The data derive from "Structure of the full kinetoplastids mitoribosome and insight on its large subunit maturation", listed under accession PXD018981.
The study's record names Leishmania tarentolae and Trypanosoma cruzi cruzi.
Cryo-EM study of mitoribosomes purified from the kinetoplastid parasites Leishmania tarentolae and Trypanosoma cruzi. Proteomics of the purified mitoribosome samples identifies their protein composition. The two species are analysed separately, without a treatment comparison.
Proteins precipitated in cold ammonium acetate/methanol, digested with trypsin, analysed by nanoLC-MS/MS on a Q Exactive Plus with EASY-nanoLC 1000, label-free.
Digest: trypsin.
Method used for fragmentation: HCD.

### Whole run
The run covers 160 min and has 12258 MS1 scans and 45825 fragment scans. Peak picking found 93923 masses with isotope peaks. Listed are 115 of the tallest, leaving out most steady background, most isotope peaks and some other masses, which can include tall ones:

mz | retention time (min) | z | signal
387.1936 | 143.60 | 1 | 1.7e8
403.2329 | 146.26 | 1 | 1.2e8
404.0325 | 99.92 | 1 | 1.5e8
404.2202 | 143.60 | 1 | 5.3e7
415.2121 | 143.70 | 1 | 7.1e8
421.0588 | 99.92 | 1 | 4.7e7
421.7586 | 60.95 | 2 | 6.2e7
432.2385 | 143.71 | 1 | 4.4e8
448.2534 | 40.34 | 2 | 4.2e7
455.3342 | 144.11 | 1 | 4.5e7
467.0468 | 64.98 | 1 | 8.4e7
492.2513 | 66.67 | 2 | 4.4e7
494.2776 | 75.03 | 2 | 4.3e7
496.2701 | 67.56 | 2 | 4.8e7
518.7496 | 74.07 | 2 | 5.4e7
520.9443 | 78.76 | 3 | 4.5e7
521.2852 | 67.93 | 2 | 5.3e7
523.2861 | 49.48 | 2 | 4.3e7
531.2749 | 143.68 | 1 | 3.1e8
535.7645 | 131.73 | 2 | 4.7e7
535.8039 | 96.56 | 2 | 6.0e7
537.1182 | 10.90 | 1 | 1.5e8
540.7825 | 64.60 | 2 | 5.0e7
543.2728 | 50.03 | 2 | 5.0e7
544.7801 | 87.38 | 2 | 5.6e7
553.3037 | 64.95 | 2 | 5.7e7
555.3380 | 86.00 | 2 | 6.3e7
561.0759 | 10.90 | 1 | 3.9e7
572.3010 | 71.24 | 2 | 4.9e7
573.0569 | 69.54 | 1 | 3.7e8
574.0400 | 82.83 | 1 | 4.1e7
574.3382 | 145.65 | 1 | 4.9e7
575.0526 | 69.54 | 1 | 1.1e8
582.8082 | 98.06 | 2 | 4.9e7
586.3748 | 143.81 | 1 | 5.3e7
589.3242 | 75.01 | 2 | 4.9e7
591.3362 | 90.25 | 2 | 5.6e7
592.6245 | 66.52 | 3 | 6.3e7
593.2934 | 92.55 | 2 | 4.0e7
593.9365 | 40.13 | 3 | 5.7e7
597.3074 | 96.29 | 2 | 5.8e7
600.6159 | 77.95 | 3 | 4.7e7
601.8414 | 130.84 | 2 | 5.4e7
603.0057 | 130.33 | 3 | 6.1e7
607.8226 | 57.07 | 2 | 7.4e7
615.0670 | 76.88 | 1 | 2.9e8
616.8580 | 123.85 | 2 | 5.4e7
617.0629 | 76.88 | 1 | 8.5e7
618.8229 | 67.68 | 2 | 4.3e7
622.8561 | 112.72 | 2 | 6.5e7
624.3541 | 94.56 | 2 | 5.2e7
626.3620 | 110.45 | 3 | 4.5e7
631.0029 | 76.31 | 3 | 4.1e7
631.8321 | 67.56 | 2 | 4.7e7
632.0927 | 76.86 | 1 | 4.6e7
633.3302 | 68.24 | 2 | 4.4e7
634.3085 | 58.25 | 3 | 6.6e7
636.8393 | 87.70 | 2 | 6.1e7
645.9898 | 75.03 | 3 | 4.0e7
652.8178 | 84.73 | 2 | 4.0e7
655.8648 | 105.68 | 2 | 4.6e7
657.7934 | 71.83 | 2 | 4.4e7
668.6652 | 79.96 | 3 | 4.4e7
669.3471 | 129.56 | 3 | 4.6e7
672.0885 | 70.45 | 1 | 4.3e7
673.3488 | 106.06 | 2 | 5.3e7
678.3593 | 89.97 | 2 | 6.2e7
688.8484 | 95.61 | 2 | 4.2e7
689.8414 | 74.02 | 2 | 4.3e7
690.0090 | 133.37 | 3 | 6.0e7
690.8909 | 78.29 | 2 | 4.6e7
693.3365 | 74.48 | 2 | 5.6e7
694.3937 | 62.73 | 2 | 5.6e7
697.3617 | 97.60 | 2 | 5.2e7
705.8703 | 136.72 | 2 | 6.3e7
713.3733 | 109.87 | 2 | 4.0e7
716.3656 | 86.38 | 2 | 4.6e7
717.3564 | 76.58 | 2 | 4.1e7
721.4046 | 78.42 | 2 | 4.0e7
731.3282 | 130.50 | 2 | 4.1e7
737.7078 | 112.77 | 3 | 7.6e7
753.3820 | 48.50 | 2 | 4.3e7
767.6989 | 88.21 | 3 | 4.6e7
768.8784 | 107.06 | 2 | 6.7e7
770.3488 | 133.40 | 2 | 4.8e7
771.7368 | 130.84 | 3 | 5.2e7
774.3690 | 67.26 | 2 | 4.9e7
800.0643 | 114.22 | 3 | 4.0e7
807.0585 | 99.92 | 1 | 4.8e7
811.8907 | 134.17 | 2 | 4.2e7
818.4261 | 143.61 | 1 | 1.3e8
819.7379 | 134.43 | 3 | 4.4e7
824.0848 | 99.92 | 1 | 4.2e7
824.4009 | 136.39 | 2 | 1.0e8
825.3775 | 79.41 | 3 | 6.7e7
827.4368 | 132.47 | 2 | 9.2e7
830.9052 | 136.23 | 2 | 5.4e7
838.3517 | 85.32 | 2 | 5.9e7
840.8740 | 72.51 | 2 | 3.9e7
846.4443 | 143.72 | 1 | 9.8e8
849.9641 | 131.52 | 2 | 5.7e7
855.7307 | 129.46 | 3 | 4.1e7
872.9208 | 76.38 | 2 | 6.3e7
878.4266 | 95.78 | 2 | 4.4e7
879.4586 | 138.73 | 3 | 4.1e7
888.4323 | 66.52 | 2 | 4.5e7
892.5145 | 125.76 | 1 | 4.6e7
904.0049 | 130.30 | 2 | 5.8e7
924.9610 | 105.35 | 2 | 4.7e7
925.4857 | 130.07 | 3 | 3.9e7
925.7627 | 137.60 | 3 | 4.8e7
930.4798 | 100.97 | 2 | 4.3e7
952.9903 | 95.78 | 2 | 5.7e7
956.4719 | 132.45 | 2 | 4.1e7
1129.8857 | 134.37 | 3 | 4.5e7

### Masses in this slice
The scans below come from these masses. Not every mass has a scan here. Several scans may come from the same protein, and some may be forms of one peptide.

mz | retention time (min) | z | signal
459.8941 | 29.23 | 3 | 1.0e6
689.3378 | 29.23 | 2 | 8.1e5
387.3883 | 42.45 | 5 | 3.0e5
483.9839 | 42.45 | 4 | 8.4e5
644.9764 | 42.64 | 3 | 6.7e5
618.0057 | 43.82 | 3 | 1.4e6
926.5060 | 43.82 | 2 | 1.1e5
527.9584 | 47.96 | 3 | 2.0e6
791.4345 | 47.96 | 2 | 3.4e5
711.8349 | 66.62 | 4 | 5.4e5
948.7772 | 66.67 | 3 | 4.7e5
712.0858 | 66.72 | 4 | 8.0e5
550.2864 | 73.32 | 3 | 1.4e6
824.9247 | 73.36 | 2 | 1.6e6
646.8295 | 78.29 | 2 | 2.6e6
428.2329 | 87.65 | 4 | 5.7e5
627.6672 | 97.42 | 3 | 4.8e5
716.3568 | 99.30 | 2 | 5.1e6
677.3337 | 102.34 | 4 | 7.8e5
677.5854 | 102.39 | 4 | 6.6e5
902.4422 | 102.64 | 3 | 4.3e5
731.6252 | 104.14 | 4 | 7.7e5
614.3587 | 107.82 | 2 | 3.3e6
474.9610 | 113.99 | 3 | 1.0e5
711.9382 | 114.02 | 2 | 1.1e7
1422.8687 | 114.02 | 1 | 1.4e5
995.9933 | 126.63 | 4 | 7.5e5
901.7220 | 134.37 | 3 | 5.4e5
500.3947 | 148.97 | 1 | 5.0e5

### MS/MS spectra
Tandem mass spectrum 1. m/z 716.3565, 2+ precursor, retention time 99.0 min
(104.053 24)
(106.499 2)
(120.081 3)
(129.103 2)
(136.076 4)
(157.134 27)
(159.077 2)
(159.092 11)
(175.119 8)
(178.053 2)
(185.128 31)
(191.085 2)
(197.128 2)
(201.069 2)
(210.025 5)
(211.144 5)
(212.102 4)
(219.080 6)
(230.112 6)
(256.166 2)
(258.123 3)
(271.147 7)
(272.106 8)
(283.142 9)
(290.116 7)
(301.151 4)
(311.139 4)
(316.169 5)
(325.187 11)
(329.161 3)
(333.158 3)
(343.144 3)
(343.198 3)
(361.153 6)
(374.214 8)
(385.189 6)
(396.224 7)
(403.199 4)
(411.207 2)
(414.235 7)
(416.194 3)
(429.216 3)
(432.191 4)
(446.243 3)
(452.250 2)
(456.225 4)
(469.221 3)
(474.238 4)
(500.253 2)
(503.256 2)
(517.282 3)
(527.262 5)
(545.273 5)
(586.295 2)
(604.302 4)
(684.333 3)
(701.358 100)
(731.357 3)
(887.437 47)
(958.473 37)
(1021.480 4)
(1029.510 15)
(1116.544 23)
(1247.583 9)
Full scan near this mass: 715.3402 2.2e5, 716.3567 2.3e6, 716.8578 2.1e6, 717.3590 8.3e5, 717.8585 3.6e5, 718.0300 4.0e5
Candidate sequences:
- ALMSAAWPTEQAR (99%)
From: Uncharacterized protein (LtaPh_3510900, A0A640KU04)
Fragment ions: 701.358: y6, 887.437: y7, 958.473: y8, 185.128: b2, 157.134: a2, 104.053: Imm-M, 1116.544: y10, 1029.510: y9, 159.092: Imm-W, 1247.583: y11, 272.106: int. MSA-H2O, 374.214: y3, 175.119: y1, 290.116: int. MSA, 230.112: int. SAA, 361.153: int. MSAA, 219.080: int. MS, 385.189: b4-H2O, 316.169: b3, 545.273: b6, 527.262: b6-H2O, 212.102: int. SAA-H2O, 456.225: b5-H2O, 474.238: b5, 604.302: y5, 403.199: b4, 684.333: y6-NH3, 731.357: b7, 416.194: int. SAAW, 446.243: a5, 329.161: int. AAW, 517.282: a6, 258.123: int. AW, 201.069: int. MS-H2O, 503.256: y4, 586.295: y5-H2O, 159.077: int. SA, 191.085: int. MS-CO

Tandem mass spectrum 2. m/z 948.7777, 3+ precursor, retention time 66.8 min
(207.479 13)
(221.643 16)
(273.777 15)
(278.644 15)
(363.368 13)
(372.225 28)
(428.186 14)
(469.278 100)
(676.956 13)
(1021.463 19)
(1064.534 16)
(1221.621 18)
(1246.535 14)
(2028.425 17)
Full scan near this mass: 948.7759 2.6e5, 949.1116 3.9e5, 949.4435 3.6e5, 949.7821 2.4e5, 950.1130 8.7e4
Candidate sequences:
- RAEGQYMNATSANETGVHC[+57.0215]ANLPPQK (60%)
From: Uncharacterized protein (LtaPh_3510900, A0A640KU04), if the peptide is right
Fragment ions: 469.278: y4, 372.225: y3, 1021.463: b9, 1064.534: y9

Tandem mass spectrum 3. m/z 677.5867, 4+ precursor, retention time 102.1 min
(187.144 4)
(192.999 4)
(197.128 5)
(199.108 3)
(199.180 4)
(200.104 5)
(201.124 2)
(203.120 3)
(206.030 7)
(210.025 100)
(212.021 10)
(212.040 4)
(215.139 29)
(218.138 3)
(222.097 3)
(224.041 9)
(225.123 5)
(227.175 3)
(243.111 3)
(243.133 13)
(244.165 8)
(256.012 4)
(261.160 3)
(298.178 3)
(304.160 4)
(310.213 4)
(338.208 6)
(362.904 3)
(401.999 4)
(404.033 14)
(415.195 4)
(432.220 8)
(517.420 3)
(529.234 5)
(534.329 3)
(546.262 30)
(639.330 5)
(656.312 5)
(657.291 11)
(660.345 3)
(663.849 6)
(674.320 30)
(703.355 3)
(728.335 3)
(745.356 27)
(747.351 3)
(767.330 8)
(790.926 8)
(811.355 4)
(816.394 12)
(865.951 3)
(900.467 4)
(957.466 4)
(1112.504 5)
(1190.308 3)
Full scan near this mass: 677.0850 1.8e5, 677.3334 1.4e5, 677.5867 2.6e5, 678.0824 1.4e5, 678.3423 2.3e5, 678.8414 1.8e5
Candidate sequences:
- ELLLTLHVPTHTENMC[+57.0215]AAQNQER with an M+2 precursor (90%)
From: Uncharacterized protein (LtaPh_3510900, A0A640KU04)
Fragment ions: 674.320: y5, 546.262: y4, 215.139: a2, 745.356: y6, 243.133: b2, 816.394: y7, 657.291: y5-NH3, 432.220: y3, 790.926: b14-H2O²⁺, 338.208: b3-H2O, 197.128: int. VP, 225.123: b2-H2O, 656.312: y5-H2O, 529.234: y4-NH3, 200.104: int. AQ, 415.195: y3-NH3, 304.160: y2, 199.180: int. LL-CO, 199.108: int. PT, 227.175: int. LL, 728.335: y6-NH3

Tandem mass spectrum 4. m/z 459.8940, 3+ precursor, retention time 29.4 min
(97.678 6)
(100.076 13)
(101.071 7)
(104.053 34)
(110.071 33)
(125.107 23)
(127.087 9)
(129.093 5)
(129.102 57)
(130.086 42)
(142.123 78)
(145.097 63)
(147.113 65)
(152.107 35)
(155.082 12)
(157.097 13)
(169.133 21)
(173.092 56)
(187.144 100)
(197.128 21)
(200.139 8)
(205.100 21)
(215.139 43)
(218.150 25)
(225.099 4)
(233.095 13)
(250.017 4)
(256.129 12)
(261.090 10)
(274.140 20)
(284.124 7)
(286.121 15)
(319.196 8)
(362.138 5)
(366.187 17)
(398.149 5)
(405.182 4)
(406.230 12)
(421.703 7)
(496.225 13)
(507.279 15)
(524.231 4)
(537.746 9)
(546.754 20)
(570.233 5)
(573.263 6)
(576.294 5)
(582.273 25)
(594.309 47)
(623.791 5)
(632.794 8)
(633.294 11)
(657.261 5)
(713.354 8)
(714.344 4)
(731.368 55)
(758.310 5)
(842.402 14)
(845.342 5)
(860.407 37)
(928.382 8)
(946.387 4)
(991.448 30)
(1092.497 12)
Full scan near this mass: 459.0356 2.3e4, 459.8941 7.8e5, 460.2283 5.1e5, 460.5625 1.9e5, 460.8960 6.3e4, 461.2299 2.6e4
Candidate sequences:
- LTATMEHSTSTAK (99%)
From: Uncharacterized protein (LtaPh_3510900, A0A640KU04)
Fragment ions: 187.144: a2, 147.113: y1, 145.097: int. TA-CO, 129.102: y1-H2O, 173.092: int. TA, 731.368: y7, 594.309: y6, 215.139: b2, 130.086: y1-NH3, 860.407: y8, 104.053: Imm-M, 110.071: Imm-H, 991.448: y9, 582.273: y11²⁺, 218.150: y2, 205.100: int. TM-CO, 197.128: b2-H2O, 546.754: y10²⁺, 274.140: int. TAT, 366.187: y7²⁺, 507.279: y5, 842.402: y8-H2O, 496.225: y9²⁺, 233.095: int. TM, 256.129: int. TAT-H2O, 406.230: y4, 1092.497: y10, 155.082: int. TA-H2O, 633.294: y12²⁺ iso1, 261.090: int. ME, 537.746: y10-H2O²⁺, 200.139: y2-H2O, 632.794: y12²⁺, 319.196: y3, 713.354: y7-H2O, 421.703: y8-H2O²⁺, 573.263: y11-H2O²⁺, 398.149: int. MEH, 623.791: y12-H2O²⁺, 576.294: y6-H2O, 362.138: int. TME, 225.099: int. HS, 405.182: int. TATM, 714.344: y7-NH3

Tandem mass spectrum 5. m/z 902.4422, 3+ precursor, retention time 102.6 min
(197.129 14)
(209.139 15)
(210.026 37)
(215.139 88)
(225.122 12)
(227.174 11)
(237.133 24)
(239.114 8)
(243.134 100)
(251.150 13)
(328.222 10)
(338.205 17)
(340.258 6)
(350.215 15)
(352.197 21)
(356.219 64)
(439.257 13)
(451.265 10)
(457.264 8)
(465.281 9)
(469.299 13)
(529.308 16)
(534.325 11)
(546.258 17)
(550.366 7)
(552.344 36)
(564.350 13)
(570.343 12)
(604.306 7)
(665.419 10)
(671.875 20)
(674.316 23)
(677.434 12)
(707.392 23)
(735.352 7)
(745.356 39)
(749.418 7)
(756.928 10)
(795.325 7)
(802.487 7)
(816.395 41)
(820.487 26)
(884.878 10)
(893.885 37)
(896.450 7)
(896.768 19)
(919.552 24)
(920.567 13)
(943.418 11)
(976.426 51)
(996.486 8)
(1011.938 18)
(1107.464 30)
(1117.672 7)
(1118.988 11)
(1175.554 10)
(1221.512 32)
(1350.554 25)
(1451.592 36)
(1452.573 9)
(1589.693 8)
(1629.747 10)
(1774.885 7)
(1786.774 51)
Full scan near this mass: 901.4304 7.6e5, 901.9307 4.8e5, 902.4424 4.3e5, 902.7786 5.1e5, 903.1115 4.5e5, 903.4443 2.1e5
Candidate sequences:
- ELLLTLHVPTHTENMC[+57.0215]AAQNQER (99%)
From: Uncharacterized protein (LtaPh_3510900, A0A640KU04)
Fragment ions: 243.134: b2, 215.139: a2, 356.219: b3, 1786.774: y15, 976.426: y8, 816.395: y7, 745.356: y6, 893.885: y15²⁺, 552.344: b5-H2O, 1451.592: y12, 1221.512: y10, 1107.464: y9, 820.487: b7, 1350.554: y11, 919.552: b8, 237.133: int. HV, 674.316: y5, 352.197: int. TLH, 896.768: p-NH3³⁺, 1011.938: y17²⁺, 338.205: b3-H2O, 546.258: y4, 209.139: int. HV-CO, 197.129: int. VP, 469.299: b4, 251.150: int. LH, 570.343: b5, 225.122: b2-H2O, 227.174: int. LL, 943.418: y16²⁺, 1175.554: y20²⁺, 328.222: a3, 884.878: y15-H2O²⁺, 451.265: int. TLHV, 665.419: b6-H2O, 465.281: int. LTLH, 239.114: int. TH, 802.487: b7-H2O, 1117.672: b10, 896.450: p-H2O³⁺, 340.258: int. LLL

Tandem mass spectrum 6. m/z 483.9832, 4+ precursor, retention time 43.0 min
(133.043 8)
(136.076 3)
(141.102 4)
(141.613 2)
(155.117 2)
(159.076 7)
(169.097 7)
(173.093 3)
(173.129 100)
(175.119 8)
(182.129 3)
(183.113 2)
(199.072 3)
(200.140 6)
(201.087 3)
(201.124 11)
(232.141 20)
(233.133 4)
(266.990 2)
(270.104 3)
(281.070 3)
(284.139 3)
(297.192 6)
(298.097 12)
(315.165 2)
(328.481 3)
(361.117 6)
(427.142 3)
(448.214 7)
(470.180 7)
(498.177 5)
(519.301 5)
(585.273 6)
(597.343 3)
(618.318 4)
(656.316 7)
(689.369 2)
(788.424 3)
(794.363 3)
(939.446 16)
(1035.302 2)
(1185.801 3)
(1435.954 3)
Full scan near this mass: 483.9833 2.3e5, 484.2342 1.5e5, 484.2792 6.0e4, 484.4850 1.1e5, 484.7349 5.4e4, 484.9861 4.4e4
Candidate sequences:
- TVAEC[+57.0215]HPAKPWAHTN[+0.9840]GR (98%)
From: Uncharacterized protein (LtaPh_3510900, A0A640KU04)
Fragment ions: 173.129: a2, 232.141: y2, 939.446: y8, 298.097: int. C[+57.0215]H, 201.124: b2, 133.043: Imm-C(cam), 175.119: y1, 448.214: y4, 169.097: int. PA, 656.316: y6, 585.273: y5, 297.192: int. PAK, 200.140: int. AK, 361.117: int. AEC[+57.0215], 498.177: int. AEC[+57.0215]H, 618.318: y11²⁺, 141.102: int. PA-CO, 173.093: int. AE-CO, 201.087: int. AE, 284.139: y5-H2O²⁺, 270.104: int. C[+57.0215]H-CO, 427.142: int. EC[+57.0215]H, 183.113: b2-H2O

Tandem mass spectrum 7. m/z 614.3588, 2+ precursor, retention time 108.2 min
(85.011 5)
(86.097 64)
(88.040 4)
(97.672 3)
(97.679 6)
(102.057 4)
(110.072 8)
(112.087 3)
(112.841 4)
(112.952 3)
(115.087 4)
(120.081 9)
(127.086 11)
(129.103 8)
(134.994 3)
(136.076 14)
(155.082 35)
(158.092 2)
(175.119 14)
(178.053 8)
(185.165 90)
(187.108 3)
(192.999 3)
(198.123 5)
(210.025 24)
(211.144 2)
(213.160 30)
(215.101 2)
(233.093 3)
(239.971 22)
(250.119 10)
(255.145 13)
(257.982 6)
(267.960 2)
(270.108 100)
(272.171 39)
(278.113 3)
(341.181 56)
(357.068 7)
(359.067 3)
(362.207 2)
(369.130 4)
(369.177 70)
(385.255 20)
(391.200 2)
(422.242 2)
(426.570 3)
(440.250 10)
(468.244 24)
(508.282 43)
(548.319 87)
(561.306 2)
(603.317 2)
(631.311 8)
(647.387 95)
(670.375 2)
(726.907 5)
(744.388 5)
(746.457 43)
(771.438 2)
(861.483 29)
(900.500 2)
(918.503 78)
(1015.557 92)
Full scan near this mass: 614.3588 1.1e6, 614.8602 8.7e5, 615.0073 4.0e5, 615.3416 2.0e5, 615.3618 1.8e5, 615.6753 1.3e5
Candidate sequences:
- VLPGDVVYIPR (99%)
From: Uncharacterized protein (LtaPh_3510900, A0A640KU04)
Fragment ions: 270.108: int. PGD, 647.387: y5, 1015.557: y9, 185.165: a2, 548.319: y4, 918.503: y8, 369.177: int. PGDV, 86.097: Imm-L/I, 746.457: y6, 508.282: y9²⁺, 272.171: y2, 155.082: int. PG, 213.160: b2, 861.483: y7, 468.244: int. PGDVV, 385.255: y3, 175.119: y1, 136.076: Imm-Y, 255.145: y2-NH3, 127.086: int. PG-CO, 631.311: int. PGDVVY, 88.040: Imm-D, 112.087: Imm-R-NH3, 187.108: int. DV-CO, 422.242: y7-H2O²⁺, 158.092: y1-NH3, 211.144: int. LP, 900.500: y8-H2O, 215.101: int. DV, 362.207: int. VVY

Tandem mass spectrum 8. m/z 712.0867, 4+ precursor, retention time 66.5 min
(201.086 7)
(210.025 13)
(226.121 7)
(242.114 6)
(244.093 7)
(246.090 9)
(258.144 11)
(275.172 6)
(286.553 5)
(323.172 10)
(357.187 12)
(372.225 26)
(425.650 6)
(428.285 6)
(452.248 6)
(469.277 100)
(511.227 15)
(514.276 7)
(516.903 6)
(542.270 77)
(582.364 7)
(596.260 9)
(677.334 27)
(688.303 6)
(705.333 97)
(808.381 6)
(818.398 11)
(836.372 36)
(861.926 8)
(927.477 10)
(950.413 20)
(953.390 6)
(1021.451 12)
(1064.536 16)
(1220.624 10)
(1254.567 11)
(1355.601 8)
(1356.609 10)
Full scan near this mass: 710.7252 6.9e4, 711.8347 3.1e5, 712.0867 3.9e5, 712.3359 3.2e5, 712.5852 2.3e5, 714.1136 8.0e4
Candidate sequences:
- RAEGQYMNATSANETGVHC[+57.0215]ANLPPQK with an M+1 precursor (99%)
From: Uncharacterized protein (LtaPh_3510900, A0A640KU04)
Fragment ions: 469.277: y4, 705.333: b6, 542.270: b5, 836.372: b7, 677.334: a6, 372.225: y3, 950.413: b8, 1064.536: y9, 511.227: b9²⁺, 1021.451: b9, 357.187: b3, 258.144: y2-NH3, 818.398: y15²⁺, 1220.624: y11, 323.172: int. PPQ, 927.477: y8, 246.090: int. MN, 596.260: b11-H2O²⁺, 861.926: y16²⁺, 226.121: int. PQ, 582.364: y5, 244.093: int. NE, 201.086: int. AE, 514.276: a5, 275.172: y2, 808.381: a7, 452.248: y4-NH3, 688.303: b6-NH3

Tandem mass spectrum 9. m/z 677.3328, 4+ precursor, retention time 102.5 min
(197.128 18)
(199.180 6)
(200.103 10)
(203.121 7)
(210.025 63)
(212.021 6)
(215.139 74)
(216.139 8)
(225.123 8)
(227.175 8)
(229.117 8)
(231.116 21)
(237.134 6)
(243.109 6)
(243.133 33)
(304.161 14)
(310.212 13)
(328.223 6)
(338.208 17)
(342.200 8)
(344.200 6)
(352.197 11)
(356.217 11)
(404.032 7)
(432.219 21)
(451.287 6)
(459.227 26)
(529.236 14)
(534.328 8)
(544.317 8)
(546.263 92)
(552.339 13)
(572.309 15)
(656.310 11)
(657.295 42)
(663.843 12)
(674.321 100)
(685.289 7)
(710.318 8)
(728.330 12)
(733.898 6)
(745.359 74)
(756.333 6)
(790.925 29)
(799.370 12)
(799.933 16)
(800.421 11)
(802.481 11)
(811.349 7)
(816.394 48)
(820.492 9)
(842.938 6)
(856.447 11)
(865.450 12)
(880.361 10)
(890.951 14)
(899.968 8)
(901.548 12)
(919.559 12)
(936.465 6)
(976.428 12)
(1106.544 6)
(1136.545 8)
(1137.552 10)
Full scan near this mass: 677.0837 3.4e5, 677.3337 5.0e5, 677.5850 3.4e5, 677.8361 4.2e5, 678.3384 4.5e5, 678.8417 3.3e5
Candidate sequences:
- ELLLTLHVPTHTENMC[+57.0215]AAQNQER with an M+1 precursor (98%)
From: Uncharacterized protein (LtaPh_3510900, A0A640KU04)
Fragment ions: 674.321: y5, 546.263: y4, 215.139: a2, 745.359: y6, 816.394: y7, 657.295: y5-NH3, 243.133: b2, 790.925: b14-H2O²⁺, 432.219: y3, 197.128: int. VP, 338.208: b3-H2O, 799.933: b14²⁺, 529.236: y4-NH3, 304.161: y2, 552.339: b5-H2O, 728.330: y6-NH3, 901.548: b8-H2O, 799.370: y7-NH3, 919.559: b8, 976.428: y8, 865.450: b15²⁺, 352.197: int. TLH, 356.217: b3, 802.481: b7-H2O, 856.447: b15-H2O²⁺, 656.310: y5-H2O, 1137.552: b20²⁺, 200.103: int. AQ, 820.492: b7, 227.175: int. LL, 225.123: b2-H2O, 237.134: int. HV, 733.898: b13-H2O²⁺, 328.223: a3, 243.109: int. QN, 451.287: b4-H2O, 936.465: b16-H2O²⁺, 199.180: int. LL-CO

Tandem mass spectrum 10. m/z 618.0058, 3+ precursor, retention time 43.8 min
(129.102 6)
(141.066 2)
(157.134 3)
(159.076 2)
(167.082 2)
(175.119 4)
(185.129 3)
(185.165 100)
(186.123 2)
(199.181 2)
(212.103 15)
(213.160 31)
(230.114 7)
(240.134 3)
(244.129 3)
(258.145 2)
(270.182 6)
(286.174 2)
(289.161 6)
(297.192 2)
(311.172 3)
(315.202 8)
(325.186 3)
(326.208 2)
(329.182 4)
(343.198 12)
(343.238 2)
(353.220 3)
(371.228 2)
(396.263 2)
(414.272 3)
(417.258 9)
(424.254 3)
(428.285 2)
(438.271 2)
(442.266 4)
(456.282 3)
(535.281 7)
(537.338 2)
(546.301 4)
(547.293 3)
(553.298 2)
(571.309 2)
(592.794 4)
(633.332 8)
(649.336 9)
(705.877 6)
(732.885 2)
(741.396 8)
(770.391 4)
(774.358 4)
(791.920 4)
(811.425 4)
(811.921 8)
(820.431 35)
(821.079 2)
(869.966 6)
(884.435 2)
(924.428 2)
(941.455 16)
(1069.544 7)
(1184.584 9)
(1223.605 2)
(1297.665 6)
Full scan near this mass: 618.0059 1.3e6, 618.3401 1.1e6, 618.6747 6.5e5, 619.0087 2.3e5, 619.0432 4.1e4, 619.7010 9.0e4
Candidate sequences:
- IVGTAIIDKGNHSEKGGR (99%)
From: Uncharacterized protein (LtaPh_3510900, A0A640KU04)
Fragment ions: 185.165: a2, 820.431: y16²⁺, 213.160: b2, 941.455: y9, 212.103: int. GTA-H2O, 343.198: int. GTAI, 649.336: y12²⁺, 1184.584: y11, 417.258: y4, 741.396: y14²⁺, 811.921: y16-NH3²⁺, 633.332: y6, 535.281: y10²⁺, 230.114: int. GTA, 1069.544: y10, 869.966: y17²⁺, 270.182: b3, 289.161: y3, 1297.665: y12, 705.877: y13²⁺, 592.794: y11²⁺, 329.182: int. VGTA, 442.266: b5, 546.301: y5, 791.920: y15²⁺, 770.391: y7, 811.425: y16-H2O²⁺, 175.119: y1, 244.129: int. DK, 240.134: int. EK-H2O, 414.272: a5, 424.254: b5-H2O, 157.134: int. AI-CO, 185.129: int. AI, 353.220: b4-H2O, 456.282: b9²⁺, 547.293: y16³⁺, 884.435: y8, 159.076: int. GT, 371.228: b4, 186.123: int. KG, 258.145: int. EK, 141.066: int. GT-H2O, 286.174: int. TAI, 537.338: b6-H2O, 924.428: y9-NH3, 732.885: y14-NH3²⁺

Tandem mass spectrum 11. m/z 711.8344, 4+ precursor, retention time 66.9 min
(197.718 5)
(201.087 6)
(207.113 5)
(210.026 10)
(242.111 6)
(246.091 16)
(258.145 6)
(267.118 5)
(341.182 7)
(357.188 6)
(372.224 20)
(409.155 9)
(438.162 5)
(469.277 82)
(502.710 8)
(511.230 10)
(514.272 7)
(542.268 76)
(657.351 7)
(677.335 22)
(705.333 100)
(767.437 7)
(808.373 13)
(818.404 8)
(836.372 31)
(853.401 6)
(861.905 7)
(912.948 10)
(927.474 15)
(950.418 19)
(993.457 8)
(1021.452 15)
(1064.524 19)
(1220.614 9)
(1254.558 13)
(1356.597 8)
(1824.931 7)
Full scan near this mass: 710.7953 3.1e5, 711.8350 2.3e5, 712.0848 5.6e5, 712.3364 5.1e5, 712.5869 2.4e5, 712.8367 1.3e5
Candidate sequences:
- RAEGQYMNATSANETGVHC[+57.0215]ANLPPQK (99%)
From: Uncharacterized protein (LtaPh_3510900, A0A640KU04)
Fragment ions: 705.333: b6, 469.277: y4, 542.268: b5, 836.372: b7, 677.335: a6, 372.224: y3, 1064.524: y9, 950.418: b8, 246.091: int. MN, 927.474: y8, 1021.452: b9, 808.373: a7, 511.230: b9²⁺, 409.155: int. YMN, 1220.614: y11, 502.710: b9-NH3²⁺, 993.457: a9, 818.404: y15²⁺, 514.272: a5, 861.905: y16²⁺, 767.437: y7, 853.401: y16-NH3²⁺, 201.087: int. AE, 357.188: b3, 258.145: y2-NH3

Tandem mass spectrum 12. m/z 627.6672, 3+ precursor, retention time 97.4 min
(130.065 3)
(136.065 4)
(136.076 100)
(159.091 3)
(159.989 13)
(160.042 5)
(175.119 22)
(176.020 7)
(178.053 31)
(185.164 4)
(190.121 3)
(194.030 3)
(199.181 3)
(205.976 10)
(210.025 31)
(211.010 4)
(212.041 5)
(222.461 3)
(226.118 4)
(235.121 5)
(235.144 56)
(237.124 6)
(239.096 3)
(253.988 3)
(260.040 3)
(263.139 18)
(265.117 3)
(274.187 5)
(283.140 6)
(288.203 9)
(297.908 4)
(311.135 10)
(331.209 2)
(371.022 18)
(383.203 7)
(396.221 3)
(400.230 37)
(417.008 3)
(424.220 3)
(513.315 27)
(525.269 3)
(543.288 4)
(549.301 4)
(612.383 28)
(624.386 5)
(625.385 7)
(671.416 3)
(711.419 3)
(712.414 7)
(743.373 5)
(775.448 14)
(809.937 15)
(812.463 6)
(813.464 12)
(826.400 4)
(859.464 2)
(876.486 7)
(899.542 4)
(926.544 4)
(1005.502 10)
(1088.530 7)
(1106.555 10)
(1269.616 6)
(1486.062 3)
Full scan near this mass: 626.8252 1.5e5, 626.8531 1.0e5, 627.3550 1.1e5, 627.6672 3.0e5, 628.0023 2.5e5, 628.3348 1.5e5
Candidate sequences:
- YVLGRTDAETYVLPQR (99%)
From: Uncharacterized protein (LtaPh_3510900, A0A640KU04)
Fragment ions: 136.076: Imm-Y, 235.144: a2, 400.230: y3, 612.383: y5, 513.315: y4, 175.119: y1, 263.139: b2, 809.937: y14²⁺, 775.448: y6, 1005.502: b9, 1106.555: b10, 876.486: y7, 1088.530: b10-H2O, 383.203: y3-NH3, 237.124: int. TY-CO, 1269.616: b11, 226.118: int. PQ, 265.117: int. TY, 859.464: y15²⁺

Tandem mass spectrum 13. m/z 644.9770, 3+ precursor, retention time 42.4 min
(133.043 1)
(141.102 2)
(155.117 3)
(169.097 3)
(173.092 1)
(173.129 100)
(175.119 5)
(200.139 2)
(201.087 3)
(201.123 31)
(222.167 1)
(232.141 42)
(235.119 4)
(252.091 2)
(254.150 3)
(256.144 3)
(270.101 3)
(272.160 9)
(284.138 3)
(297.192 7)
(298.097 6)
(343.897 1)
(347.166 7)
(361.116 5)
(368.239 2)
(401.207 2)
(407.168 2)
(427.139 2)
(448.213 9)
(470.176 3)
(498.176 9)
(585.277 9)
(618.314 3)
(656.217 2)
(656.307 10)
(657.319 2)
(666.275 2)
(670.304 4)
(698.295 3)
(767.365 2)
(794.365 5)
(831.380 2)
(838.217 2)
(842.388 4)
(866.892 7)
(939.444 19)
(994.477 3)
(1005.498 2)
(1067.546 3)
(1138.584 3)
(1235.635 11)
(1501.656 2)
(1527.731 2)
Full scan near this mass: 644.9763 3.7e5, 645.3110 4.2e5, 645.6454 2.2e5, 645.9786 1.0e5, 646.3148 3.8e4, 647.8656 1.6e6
The same neutral mass as scan 6, in a different charge state. Recurring here: that scan's b2, y1, y2, y4, y5, y6, y8 and y11²⁺.
Candidate sequences:
- TVAEC[+57.0215]HPAKPWAHTN[+0.9840]GR (99%)
From: Uncharacterized protein (LtaPh_3510900, A0A640KU04)
Fragment ions: 173.129: a2, 232.141: y2, 201.123: b2, 939.444: y8, 1235.635: y11, 656.307: y6, 585.277: y5, 272.160: b3, 498.176: int. AEC[+57.0215]H, 448.213: y4, 866.892: y15²⁺, 347.166: y3, 297.192: int. PAK, 298.097: int. C[+57.0215]H, 361.116: int. AEC[+57.0215], 175.119: y1, 235.119: int. HP, 842.388: y7, 618.314: y11²⁺, 284.138: y5-H2O²⁺, 169.097: int. PA, 994.477: b9, 698.295: b6, 201.087: int. AE, 1067.546: y9, 254.150: b3-H2O, 270.101: int. C[+57.0215]H-CO, 1138.584: y10, 200.139: int. AK, 141.102: int. PA-CO, 427.139: int. EC[+57.0215]H, 401.207: b4, 831.380: y14²⁺, 133.043: Imm-C(cam), 173.092: int. AE-CO

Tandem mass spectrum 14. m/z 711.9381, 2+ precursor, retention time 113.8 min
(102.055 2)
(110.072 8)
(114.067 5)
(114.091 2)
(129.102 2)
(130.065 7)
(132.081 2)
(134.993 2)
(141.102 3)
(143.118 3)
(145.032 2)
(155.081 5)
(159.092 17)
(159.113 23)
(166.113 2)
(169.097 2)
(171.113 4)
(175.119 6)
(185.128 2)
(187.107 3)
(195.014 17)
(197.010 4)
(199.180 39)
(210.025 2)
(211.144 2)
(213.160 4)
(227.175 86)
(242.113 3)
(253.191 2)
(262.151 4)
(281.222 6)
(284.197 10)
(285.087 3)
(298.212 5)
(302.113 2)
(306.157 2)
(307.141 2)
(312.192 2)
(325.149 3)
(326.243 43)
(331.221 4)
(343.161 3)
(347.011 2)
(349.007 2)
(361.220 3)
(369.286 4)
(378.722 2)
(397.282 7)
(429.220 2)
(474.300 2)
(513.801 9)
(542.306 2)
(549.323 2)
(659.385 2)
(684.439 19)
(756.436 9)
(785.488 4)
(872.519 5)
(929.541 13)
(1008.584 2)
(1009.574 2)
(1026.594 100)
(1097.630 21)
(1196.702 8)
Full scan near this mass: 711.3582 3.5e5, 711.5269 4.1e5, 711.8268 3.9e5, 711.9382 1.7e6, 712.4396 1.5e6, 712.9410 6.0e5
Candidate sequences:
- LLVAPGSTPLLVSR (99%)
From: Uncharacterized protein (LtaPh_3510900, A0A640KU04)
Fragment ions: 1026.594: y10, 227.175: b2, 326.243: b3, 199.180: a2, 159.113: int. VS-CO, 1097.630: y11, 684.439: y6, 929.541: y9, 284.197: int. LVA, 513.801: y10²⁺, 1196.702: y12, 397.282: b4, 175.119: y1, 872.519: y8, 155.081: int. PG, 262.151: y2, 369.286: a4, 213.160: int. LV, 171.113: int. VA, 785.488: y7, 343.161: int. PGST, 141.102: int. AP-CO, 361.220: y3, 242.113: int. PGS, 187.107: int. VS, 143.118: int. VA-CO, 169.097: int. AP, 474.300: y4, 549.323: y11²⁺, 1009.574: y10-NH3, 312.192: int. TPL, 211.144: int. PL, 1008.584: y10-H2O

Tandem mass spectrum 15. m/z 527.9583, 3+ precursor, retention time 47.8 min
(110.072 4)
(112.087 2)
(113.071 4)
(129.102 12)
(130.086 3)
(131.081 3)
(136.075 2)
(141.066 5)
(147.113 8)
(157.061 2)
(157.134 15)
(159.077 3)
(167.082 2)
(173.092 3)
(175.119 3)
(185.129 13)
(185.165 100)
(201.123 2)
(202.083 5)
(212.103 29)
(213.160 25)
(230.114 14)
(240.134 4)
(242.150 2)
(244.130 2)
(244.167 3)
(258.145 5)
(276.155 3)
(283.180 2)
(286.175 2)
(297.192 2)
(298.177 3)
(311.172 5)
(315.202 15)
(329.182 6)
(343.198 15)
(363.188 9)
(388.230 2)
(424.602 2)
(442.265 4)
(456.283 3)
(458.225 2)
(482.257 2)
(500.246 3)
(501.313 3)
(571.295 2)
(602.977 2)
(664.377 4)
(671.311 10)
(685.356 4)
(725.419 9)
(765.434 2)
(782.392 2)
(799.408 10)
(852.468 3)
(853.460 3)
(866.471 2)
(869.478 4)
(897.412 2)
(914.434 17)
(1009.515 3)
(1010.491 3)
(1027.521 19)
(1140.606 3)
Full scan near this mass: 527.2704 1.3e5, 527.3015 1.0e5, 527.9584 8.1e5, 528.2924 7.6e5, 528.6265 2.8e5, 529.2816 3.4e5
Against scan 10, the neutral mass is about 270.14 Da lighter. Shared peaks include scan 10's b2, b5 and b9²⁺. Shifted by that mass: scan 10's y4 to 147.113 (y1 here), y5 to 276.155 (y2 here), y6 to 363.188 (y3 here), y7 to 500.246 (y4 here), y9 to 671.311 (y6 here).
Candidate sequences:
- IVGTAIIDKGNHSEK (99%)
From: Uncharacterized protein (LtaPh_3510900, A0A640KU04)
Fragment ions: 185.165: a2, 212.103: int. GTA-H2O, 213.160: b2, 1027.521: y9, 914.434: y8, 343.198: int. GTAI, 230.114: int. GTA, 129.102: y1-H2O, 799.408: y7, 671.311: y6, 363.188: y3, 147.113: y1, 141.066: int. GT-H2O, 258.145: y2-H2O, 110.072: Imm-H, 685.356: y13²⁺, 442.265: b5, 276.155: y2, 159.077: int. GT, 500.246: y4, 130.086: y1-NH3, 1140.606: y10, 1010.491: y9-NH3, 173.092: y3-H2O²⁺, 1009.515: y9-H2O, 456.283: b9²⁺, 131.081: int. GT-CO, 286.175: int. TAI, 897.412: y8-NH3, 244.130: int. DK
Likely co-fragmented peptide: LAGSPPSTVPK (2+, m/z 527.30): 185.129: b2, 242.150: b3, 244.167: y2, 329.182: b4, 725.419: y7, 869.478: y9

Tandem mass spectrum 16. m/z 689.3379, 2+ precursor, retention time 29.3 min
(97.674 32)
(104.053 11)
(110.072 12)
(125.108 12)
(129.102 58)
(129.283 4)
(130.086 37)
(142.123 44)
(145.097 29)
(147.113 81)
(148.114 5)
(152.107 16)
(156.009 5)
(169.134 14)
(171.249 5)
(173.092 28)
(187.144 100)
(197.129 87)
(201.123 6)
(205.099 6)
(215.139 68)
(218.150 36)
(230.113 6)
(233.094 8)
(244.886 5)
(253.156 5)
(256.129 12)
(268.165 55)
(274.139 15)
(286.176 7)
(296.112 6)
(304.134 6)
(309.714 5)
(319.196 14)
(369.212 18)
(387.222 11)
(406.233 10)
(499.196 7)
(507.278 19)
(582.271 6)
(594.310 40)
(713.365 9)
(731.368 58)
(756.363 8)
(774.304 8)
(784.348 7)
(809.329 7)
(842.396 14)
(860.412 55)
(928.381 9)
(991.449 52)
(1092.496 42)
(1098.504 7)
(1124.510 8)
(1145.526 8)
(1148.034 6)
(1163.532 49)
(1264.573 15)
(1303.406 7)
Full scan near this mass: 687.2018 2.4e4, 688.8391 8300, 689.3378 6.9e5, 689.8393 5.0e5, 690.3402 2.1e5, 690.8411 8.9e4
The same neutral mass as scan 4, at another charge and at about the same time. Shared peaks include that scan's y4, y5, y6, y7, y8, y9, y10 and y11²⁺.
Candidate sequences:
- LTATMEHSTSTAK (99%)
From: Uncharacterized protein (LtaPh_3510900, A0A640KU04)
Fragment ions: 187.144: a2, 197.129: b2-H2O, 147.113: y1, 215.139: b2, 731.368: y7, 129.102: y1-H2O, 268.165: b3-H2O, 860.412: y8, 991.449: y9, 1163.532: y11, 1092.496: y10, 594.310: y6, 130.086: y1-NH3, 218.150: y2, 145.097: int. TA-CO, 173.092: int. TA, 507.278: y5, 369.212: b4-H2O, 274.139: int. TAT, 1264.573: y12, 319.196: y3, 842.396: y8-H2O, 110.072: Imm-H, 256.129: int. TAT-H2O, 387.222: b4, 104.053: Imm-M, 406.233: y4, 713.365: y7-H2O, 233.094: int. TM, 1145.526: y11-H2O, 499.196: int. TMEH, 286.176: b3, 304.134: int. ATM, 582.271: y11²⁺, 205.099: int. TM-CO, 201.123: y2-NH3

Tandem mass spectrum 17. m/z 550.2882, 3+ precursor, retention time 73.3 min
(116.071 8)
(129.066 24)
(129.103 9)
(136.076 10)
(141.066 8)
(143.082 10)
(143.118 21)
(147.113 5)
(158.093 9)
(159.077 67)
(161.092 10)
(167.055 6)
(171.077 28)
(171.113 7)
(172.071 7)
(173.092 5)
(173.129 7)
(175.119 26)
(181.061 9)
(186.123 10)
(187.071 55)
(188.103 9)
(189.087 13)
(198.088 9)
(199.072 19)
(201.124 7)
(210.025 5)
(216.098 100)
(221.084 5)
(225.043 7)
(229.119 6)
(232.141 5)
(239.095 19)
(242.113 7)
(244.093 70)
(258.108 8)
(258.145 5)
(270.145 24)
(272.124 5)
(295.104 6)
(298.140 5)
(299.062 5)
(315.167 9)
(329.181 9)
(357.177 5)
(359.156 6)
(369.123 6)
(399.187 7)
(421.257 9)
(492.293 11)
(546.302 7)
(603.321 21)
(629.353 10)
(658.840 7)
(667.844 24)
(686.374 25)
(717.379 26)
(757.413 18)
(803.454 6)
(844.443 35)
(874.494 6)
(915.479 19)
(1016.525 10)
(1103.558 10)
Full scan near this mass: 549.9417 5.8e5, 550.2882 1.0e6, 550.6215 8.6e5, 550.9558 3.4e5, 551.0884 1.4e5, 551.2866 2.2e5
Candidate sequences:
- TNVENAEAGRYVLGR (90%)
From: Uncharacterized protein (LtaPh_3510900, A0A640KU04)
Fragment ions: 216.098: b2, 717.379: y13²⁺, 175.119: y1, 667.844: y12²⁺, 603.321: y11²⁺, 199.072: b2-NH3, 136.076: Imm-Y, 188.103: a2, 315.167: b3, 198.088: b2-H2O, 158.093: y1-NH3, 258.108: int. EAG, 658.840: y12-H2O²⁺, 546.302: y10²⁺, 803.454: y7-NH3, 874.494: y8-NH3, 272.124: int. AEA, 232.141: y2, 298.140: b3-NH3
Likely co-fragmented peptide: DAGLSTSTASAGHAFVR (3+, m/z 549.94): 187.071: b2, 244.093: b3, 357.177: b4, 421.257: y3, 492.293: y4, 629.353: y5, 686.374: y6, 757.413: y7, 844.443: y8, 915.479: y9, 1016.525: y10, 1103.558: y11

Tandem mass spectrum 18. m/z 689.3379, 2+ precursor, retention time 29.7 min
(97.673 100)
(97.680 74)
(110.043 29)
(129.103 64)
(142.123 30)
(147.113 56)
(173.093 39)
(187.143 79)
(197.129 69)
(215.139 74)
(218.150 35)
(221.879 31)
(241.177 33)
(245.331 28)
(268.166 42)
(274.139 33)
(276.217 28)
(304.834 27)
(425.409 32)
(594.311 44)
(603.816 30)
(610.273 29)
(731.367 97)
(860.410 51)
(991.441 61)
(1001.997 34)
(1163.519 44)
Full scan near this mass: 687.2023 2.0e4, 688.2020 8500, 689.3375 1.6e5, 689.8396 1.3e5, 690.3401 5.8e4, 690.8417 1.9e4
Same precursor as scan 16 and at about the same time. Recurring here: that scan's b2, y1, y2, y6, y7, y8 and y9.
Candidate sequences:
- LTATMEHSTSTAK (99%)
From: Uncharacterized protein (LtaPh_3510900, A0A640KU04)
Fragment ions: 731.367: y7, 187.143: a2, 215.139: b2, 197.129: b2-H2O, 129.103: y1-H2O, 991.441: y9, 147.113: y1, 860.410: y8, 594.311: y6, 268.166: b3-H2O, 173.093: int. TA, 218.150: y2, 274.139: int. TAT

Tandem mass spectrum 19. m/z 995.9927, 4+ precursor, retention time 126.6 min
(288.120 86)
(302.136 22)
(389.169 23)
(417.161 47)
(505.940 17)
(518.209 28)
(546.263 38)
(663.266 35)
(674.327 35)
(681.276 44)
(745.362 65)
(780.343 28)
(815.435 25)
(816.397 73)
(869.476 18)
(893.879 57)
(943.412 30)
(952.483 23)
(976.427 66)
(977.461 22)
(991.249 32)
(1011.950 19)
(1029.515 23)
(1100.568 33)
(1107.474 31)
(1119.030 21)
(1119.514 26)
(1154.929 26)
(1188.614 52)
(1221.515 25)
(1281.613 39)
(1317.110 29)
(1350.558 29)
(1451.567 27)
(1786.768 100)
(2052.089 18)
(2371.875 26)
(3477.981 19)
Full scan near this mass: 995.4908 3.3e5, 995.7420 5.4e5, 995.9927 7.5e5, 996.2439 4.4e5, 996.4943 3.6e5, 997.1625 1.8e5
Candidate sequences:
- TDAETYVLPQRELLLTLHVPTHTENMC[+57.0215]AAQNQER with an M+2 precursor (99%)
From: Uncharacterized protein (LtaPh_3510900, A0A640KU04)
Fragment ions: 1786.768: y15, 288.120: b3, 816.397: y7, 976.427: y8, 745.362: y6, 893.879: y15²⁺, 417.161: b4, 681.276: b6, 546.263: y4, 674.327: y5, 663.266: b6-H2O, 991.249: p-NH3⁴⁺, 1107.474: y9, 943.412: y16²⁺, 1350.558: y11, 780.343: b7, 518.209: b5, 1221.515: y10, 815.435: b14²⁺, 1029.515: y26³⁺, 389.169: a4, 302.136: int. AET, 1119.030: y19²⁺, 1011.950: y17²⁺

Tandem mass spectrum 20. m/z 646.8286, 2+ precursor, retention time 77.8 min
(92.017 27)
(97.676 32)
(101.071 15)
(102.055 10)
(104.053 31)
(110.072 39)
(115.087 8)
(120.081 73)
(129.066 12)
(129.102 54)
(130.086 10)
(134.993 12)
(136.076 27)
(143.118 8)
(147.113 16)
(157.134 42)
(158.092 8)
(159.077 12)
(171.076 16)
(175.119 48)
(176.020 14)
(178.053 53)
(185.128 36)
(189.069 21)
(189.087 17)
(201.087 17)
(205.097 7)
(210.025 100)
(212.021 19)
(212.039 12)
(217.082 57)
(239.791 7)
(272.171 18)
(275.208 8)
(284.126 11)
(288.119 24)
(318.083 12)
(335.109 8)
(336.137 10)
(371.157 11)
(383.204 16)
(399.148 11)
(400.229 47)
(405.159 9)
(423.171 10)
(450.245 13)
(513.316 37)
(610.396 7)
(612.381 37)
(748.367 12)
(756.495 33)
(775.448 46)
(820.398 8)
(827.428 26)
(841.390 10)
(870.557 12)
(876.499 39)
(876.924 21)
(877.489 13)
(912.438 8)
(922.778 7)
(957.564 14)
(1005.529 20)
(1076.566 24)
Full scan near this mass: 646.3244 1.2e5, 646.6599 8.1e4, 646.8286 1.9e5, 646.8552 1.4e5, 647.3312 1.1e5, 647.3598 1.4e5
Compared with scan 12, the neutral mass is about 588.34 Da lighter. Shared peaks include that scan's y1, y3, y4, y5, y6 and y7.
Candidate sequences:
- TDAETYVLPQR (99%)
From: Uncharacterized protein (LtaPh_3510900, A0A640KU04)
Fragment ions: 217.082: b2, 175.119: y1, 400.229: y3, 775.448: y6, 876.499: y7, 612.381: y5, 513.316: y4, 136.076: Imm-Y, 1076.566: y9, 288.119: b3, 1005.529: y8, 189.087: a2, 383.204: y3-NH3, 101.071: Imm-Q, 399.148: b4-H2O, 102.055: Imm-E, 158.092: y1-NH3

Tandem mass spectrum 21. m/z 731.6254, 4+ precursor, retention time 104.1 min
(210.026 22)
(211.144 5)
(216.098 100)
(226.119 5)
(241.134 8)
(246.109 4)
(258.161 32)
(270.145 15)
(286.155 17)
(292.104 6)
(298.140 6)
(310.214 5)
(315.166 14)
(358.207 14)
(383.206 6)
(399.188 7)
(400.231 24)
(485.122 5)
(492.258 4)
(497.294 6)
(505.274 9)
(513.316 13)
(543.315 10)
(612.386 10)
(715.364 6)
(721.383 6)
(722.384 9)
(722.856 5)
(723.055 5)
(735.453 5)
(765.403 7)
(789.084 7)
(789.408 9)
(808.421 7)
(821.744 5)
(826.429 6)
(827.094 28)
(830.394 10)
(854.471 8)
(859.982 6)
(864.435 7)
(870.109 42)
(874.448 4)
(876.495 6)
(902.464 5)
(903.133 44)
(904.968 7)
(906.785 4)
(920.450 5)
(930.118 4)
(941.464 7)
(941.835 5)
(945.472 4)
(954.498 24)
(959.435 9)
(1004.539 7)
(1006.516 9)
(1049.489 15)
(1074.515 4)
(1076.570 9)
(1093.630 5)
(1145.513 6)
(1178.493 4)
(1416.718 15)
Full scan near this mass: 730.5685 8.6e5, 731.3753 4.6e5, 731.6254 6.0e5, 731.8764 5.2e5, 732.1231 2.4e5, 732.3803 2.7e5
Candidate sequences:
- TNVENAEAGRYVLGRTDAETYVLPQR with an M+1 precursor (90%)
From: Uncharacterized protein (LtaPh_3510900, A0A640KU04)
Fragment ions: 216.098: b2, 903.133: y24³⁺, 870.109: y23³⁺, 827.094: y22³⁺, 400.231: y3, 286.155: y2-NH3, 315.166: b3, 513.316: y4, 612.386: y5, 1076.570: y9, 722.384: y19³⁺, 765.403: y20³⁺, 789.084: y21³⁺, 298.140: b3-NH3, 876.495: y7, 383.206: y3-NH3, 211.144: int. LP, 310.214: int. VLP, 226.119: int. PQ, 1074.515: b20²⁺

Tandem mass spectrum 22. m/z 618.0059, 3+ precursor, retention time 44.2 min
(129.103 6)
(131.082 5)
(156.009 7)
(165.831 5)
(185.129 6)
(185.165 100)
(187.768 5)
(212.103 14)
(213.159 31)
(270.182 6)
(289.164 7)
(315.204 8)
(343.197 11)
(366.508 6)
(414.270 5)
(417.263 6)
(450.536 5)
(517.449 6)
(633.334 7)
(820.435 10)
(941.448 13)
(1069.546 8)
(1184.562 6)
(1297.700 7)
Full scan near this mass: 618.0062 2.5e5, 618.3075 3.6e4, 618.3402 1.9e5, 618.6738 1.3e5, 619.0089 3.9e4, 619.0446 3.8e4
The same precursor as scan 10 and at about the same time. Shared peaks include scan 10's b3, y3, y4, y6, y9, y10, y11 and y16²⁺.
Candidate sequences:
- IVGTAIIDKGNHSEKGGR (90%)
From: Uncharacterized protein (LtaPh_3510900, A0A640KU04)
Fragment ions: 185.165: a2, 213.159: b2, 941.448: y9, 343.197: int. GTAI, 820.435: y16²⁺, 1069.546: y10, 289.164: y3, 633.334: y6, 417.263: y4, 1184.562: y11, 185.129: int. AI, 270.182: b3

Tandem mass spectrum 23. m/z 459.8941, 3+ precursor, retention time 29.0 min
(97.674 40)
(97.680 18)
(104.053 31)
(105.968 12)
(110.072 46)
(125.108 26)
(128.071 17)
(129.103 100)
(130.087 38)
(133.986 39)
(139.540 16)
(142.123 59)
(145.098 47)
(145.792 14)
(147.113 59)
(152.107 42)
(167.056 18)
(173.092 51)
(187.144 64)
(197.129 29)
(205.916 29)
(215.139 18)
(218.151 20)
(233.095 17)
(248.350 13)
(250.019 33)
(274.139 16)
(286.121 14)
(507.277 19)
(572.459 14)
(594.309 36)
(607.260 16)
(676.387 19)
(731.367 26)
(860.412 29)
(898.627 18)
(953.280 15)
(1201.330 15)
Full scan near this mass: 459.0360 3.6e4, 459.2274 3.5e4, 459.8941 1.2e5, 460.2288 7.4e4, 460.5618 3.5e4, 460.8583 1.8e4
The same precursor as scan 4 and at about the same time. Recurring here: scan 4's b2, y1, y2, y5, y6, y7 and y8.
Candidate sequences:
- LTATMEHSTSTAK (99%)
From: Uncharacterized protein (LtaPh_3510900, A0A640KU04)
Fragment ions: 129.103: y1-H2O, 187.144: a2, 147.113: y1, 110.072: Imm-H, 130.087: y1-NH3, 594.309: y6, 104.053: Imm-M, 197.129: b2-H2O, 860.412: y8, 731.367: y7, 218.151: y2, 507.277: y5, 215.139: b2, 274.139: int. TAT

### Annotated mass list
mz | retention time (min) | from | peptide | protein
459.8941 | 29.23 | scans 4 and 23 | LTATMEHSTSTAK | Uncharacterized protein (A0A640KU04)
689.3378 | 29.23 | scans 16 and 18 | LTATMEHSTSTAK | Uncharacterized protein (A0A640KU04)
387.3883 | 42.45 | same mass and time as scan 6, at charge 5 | TVAEC[+57.0215]HPAKPWAHTN[+0.9840]GR | Uncharacterized protein (A0A640KU04)
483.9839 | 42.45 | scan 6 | TVAEC[+57.0215]HPAKPWAHTN[+0.9840]GR | Uncharacterized protein (A0A640KU04)
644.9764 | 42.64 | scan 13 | TVAEC[+57.0215]HPAKPWAHTN[+0.9840]GR | Uncharacterized protein (A0A640KU04)
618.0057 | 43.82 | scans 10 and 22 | IVGTAIIDKGNHSEKGGR | Uncharacterized protein (A0A640KU04)
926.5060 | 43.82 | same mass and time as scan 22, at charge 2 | IVGTAIIDKGNHSEKGGR | Uncharacterized protein (A0A640KU04)
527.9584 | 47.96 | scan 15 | IVGTAIIDKGNHSEK | Uncharacterized protein (A0A640KU04)
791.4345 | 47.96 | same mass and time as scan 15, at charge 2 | IVGTAIIDKGNHSEK | Uncharacterized protein (A0A640KU04)
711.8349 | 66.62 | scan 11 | RAEGQYMNATSANETGVHC[+57.0215]ANLPPQK | Uncharacterized protein (A0A640KU04)
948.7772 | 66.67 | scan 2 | RAEGQYMNATSANETGVHC[+57.0215]ANLPPQK (uncertain) | Uncharacterized protein (A0A640KU04), if the peptide is right
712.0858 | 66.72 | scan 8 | RAEGQYMNATSANETGVHC[+57.0215]ANLPPQK with an M+1 precursor | Uncharacterized protein (A0A640KU04)
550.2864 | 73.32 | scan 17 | TNVENAEAGRYVLGR | Uncharacterized protein (A0A640KU04)
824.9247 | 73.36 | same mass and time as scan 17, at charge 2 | TNVENAEAGRYVLGR | Uncharacterized protein (A0A640KU04)
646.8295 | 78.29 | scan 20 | TDAETYVLPQR | Uncharacterized protein (A0A640KU04)
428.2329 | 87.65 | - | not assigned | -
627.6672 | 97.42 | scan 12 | YVLGRTDAETYVLPQR | Uncharacterized protein (A0A640KU04)
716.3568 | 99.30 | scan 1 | ALMSAAWPTEQAR | Uncharacterized protein (A0A640KU04)
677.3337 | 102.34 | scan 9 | ELLLTLHVPTHTENMC[+57.0215]AAQNQER with an M+1 precursor | Uncharacterized protein (A0A640KU04)
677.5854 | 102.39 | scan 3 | ELLLTLHVPTHTENMC[+57.0215]AAQNQER with an M+2 precursor | Uncharacterized protein (A0A640KU04)
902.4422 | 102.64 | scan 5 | ELLLTLHVPTHTENMC[+57.0215]AAQNQER | Uncharacterized protein (A0A640KU04)
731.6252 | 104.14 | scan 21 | TNVENAEAGRYVLGRTDAETYVLPQR with an M+1 precursor | Uncharacterized protein (A0A640KU04)
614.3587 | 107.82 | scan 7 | VLPGDVVYIPR | Uncharacterized protein (A0A640KU04)
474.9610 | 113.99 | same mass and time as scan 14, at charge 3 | LLVAPGSTPLLVSR | Uncharacterized protein (A0A640KU04)
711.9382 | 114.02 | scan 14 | LLVAPGSTPLLVSR | Uncharacterized protein (A0A640KU04)
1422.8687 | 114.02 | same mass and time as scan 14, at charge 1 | LLVAPGSTPLLVSR | Uncharacterized protein (A0A640KU04)
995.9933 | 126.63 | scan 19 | TDAETYVLPQRELLLTLHVPTHTENMC[+57.0215]AAQNQER with an M+2 precursor | Uncharacterized protein (A0A640KU04)
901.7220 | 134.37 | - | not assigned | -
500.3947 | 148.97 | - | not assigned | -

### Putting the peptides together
- Scans 1, 3, 4, 5, 6, 7, 8, 9, 10, 11, 12, 13, 14, 15, 16, 17, 18, 19, 20, 21, 22 and 23: 14 peptides of Uncharacterized protein (LtaPh_3510900, A0A640KU04). These scans cover residues 510-588, 601-613, 619-644, 648-661, 668-678 and 687-704 of its 805 residues. Scan 2 may belong here too.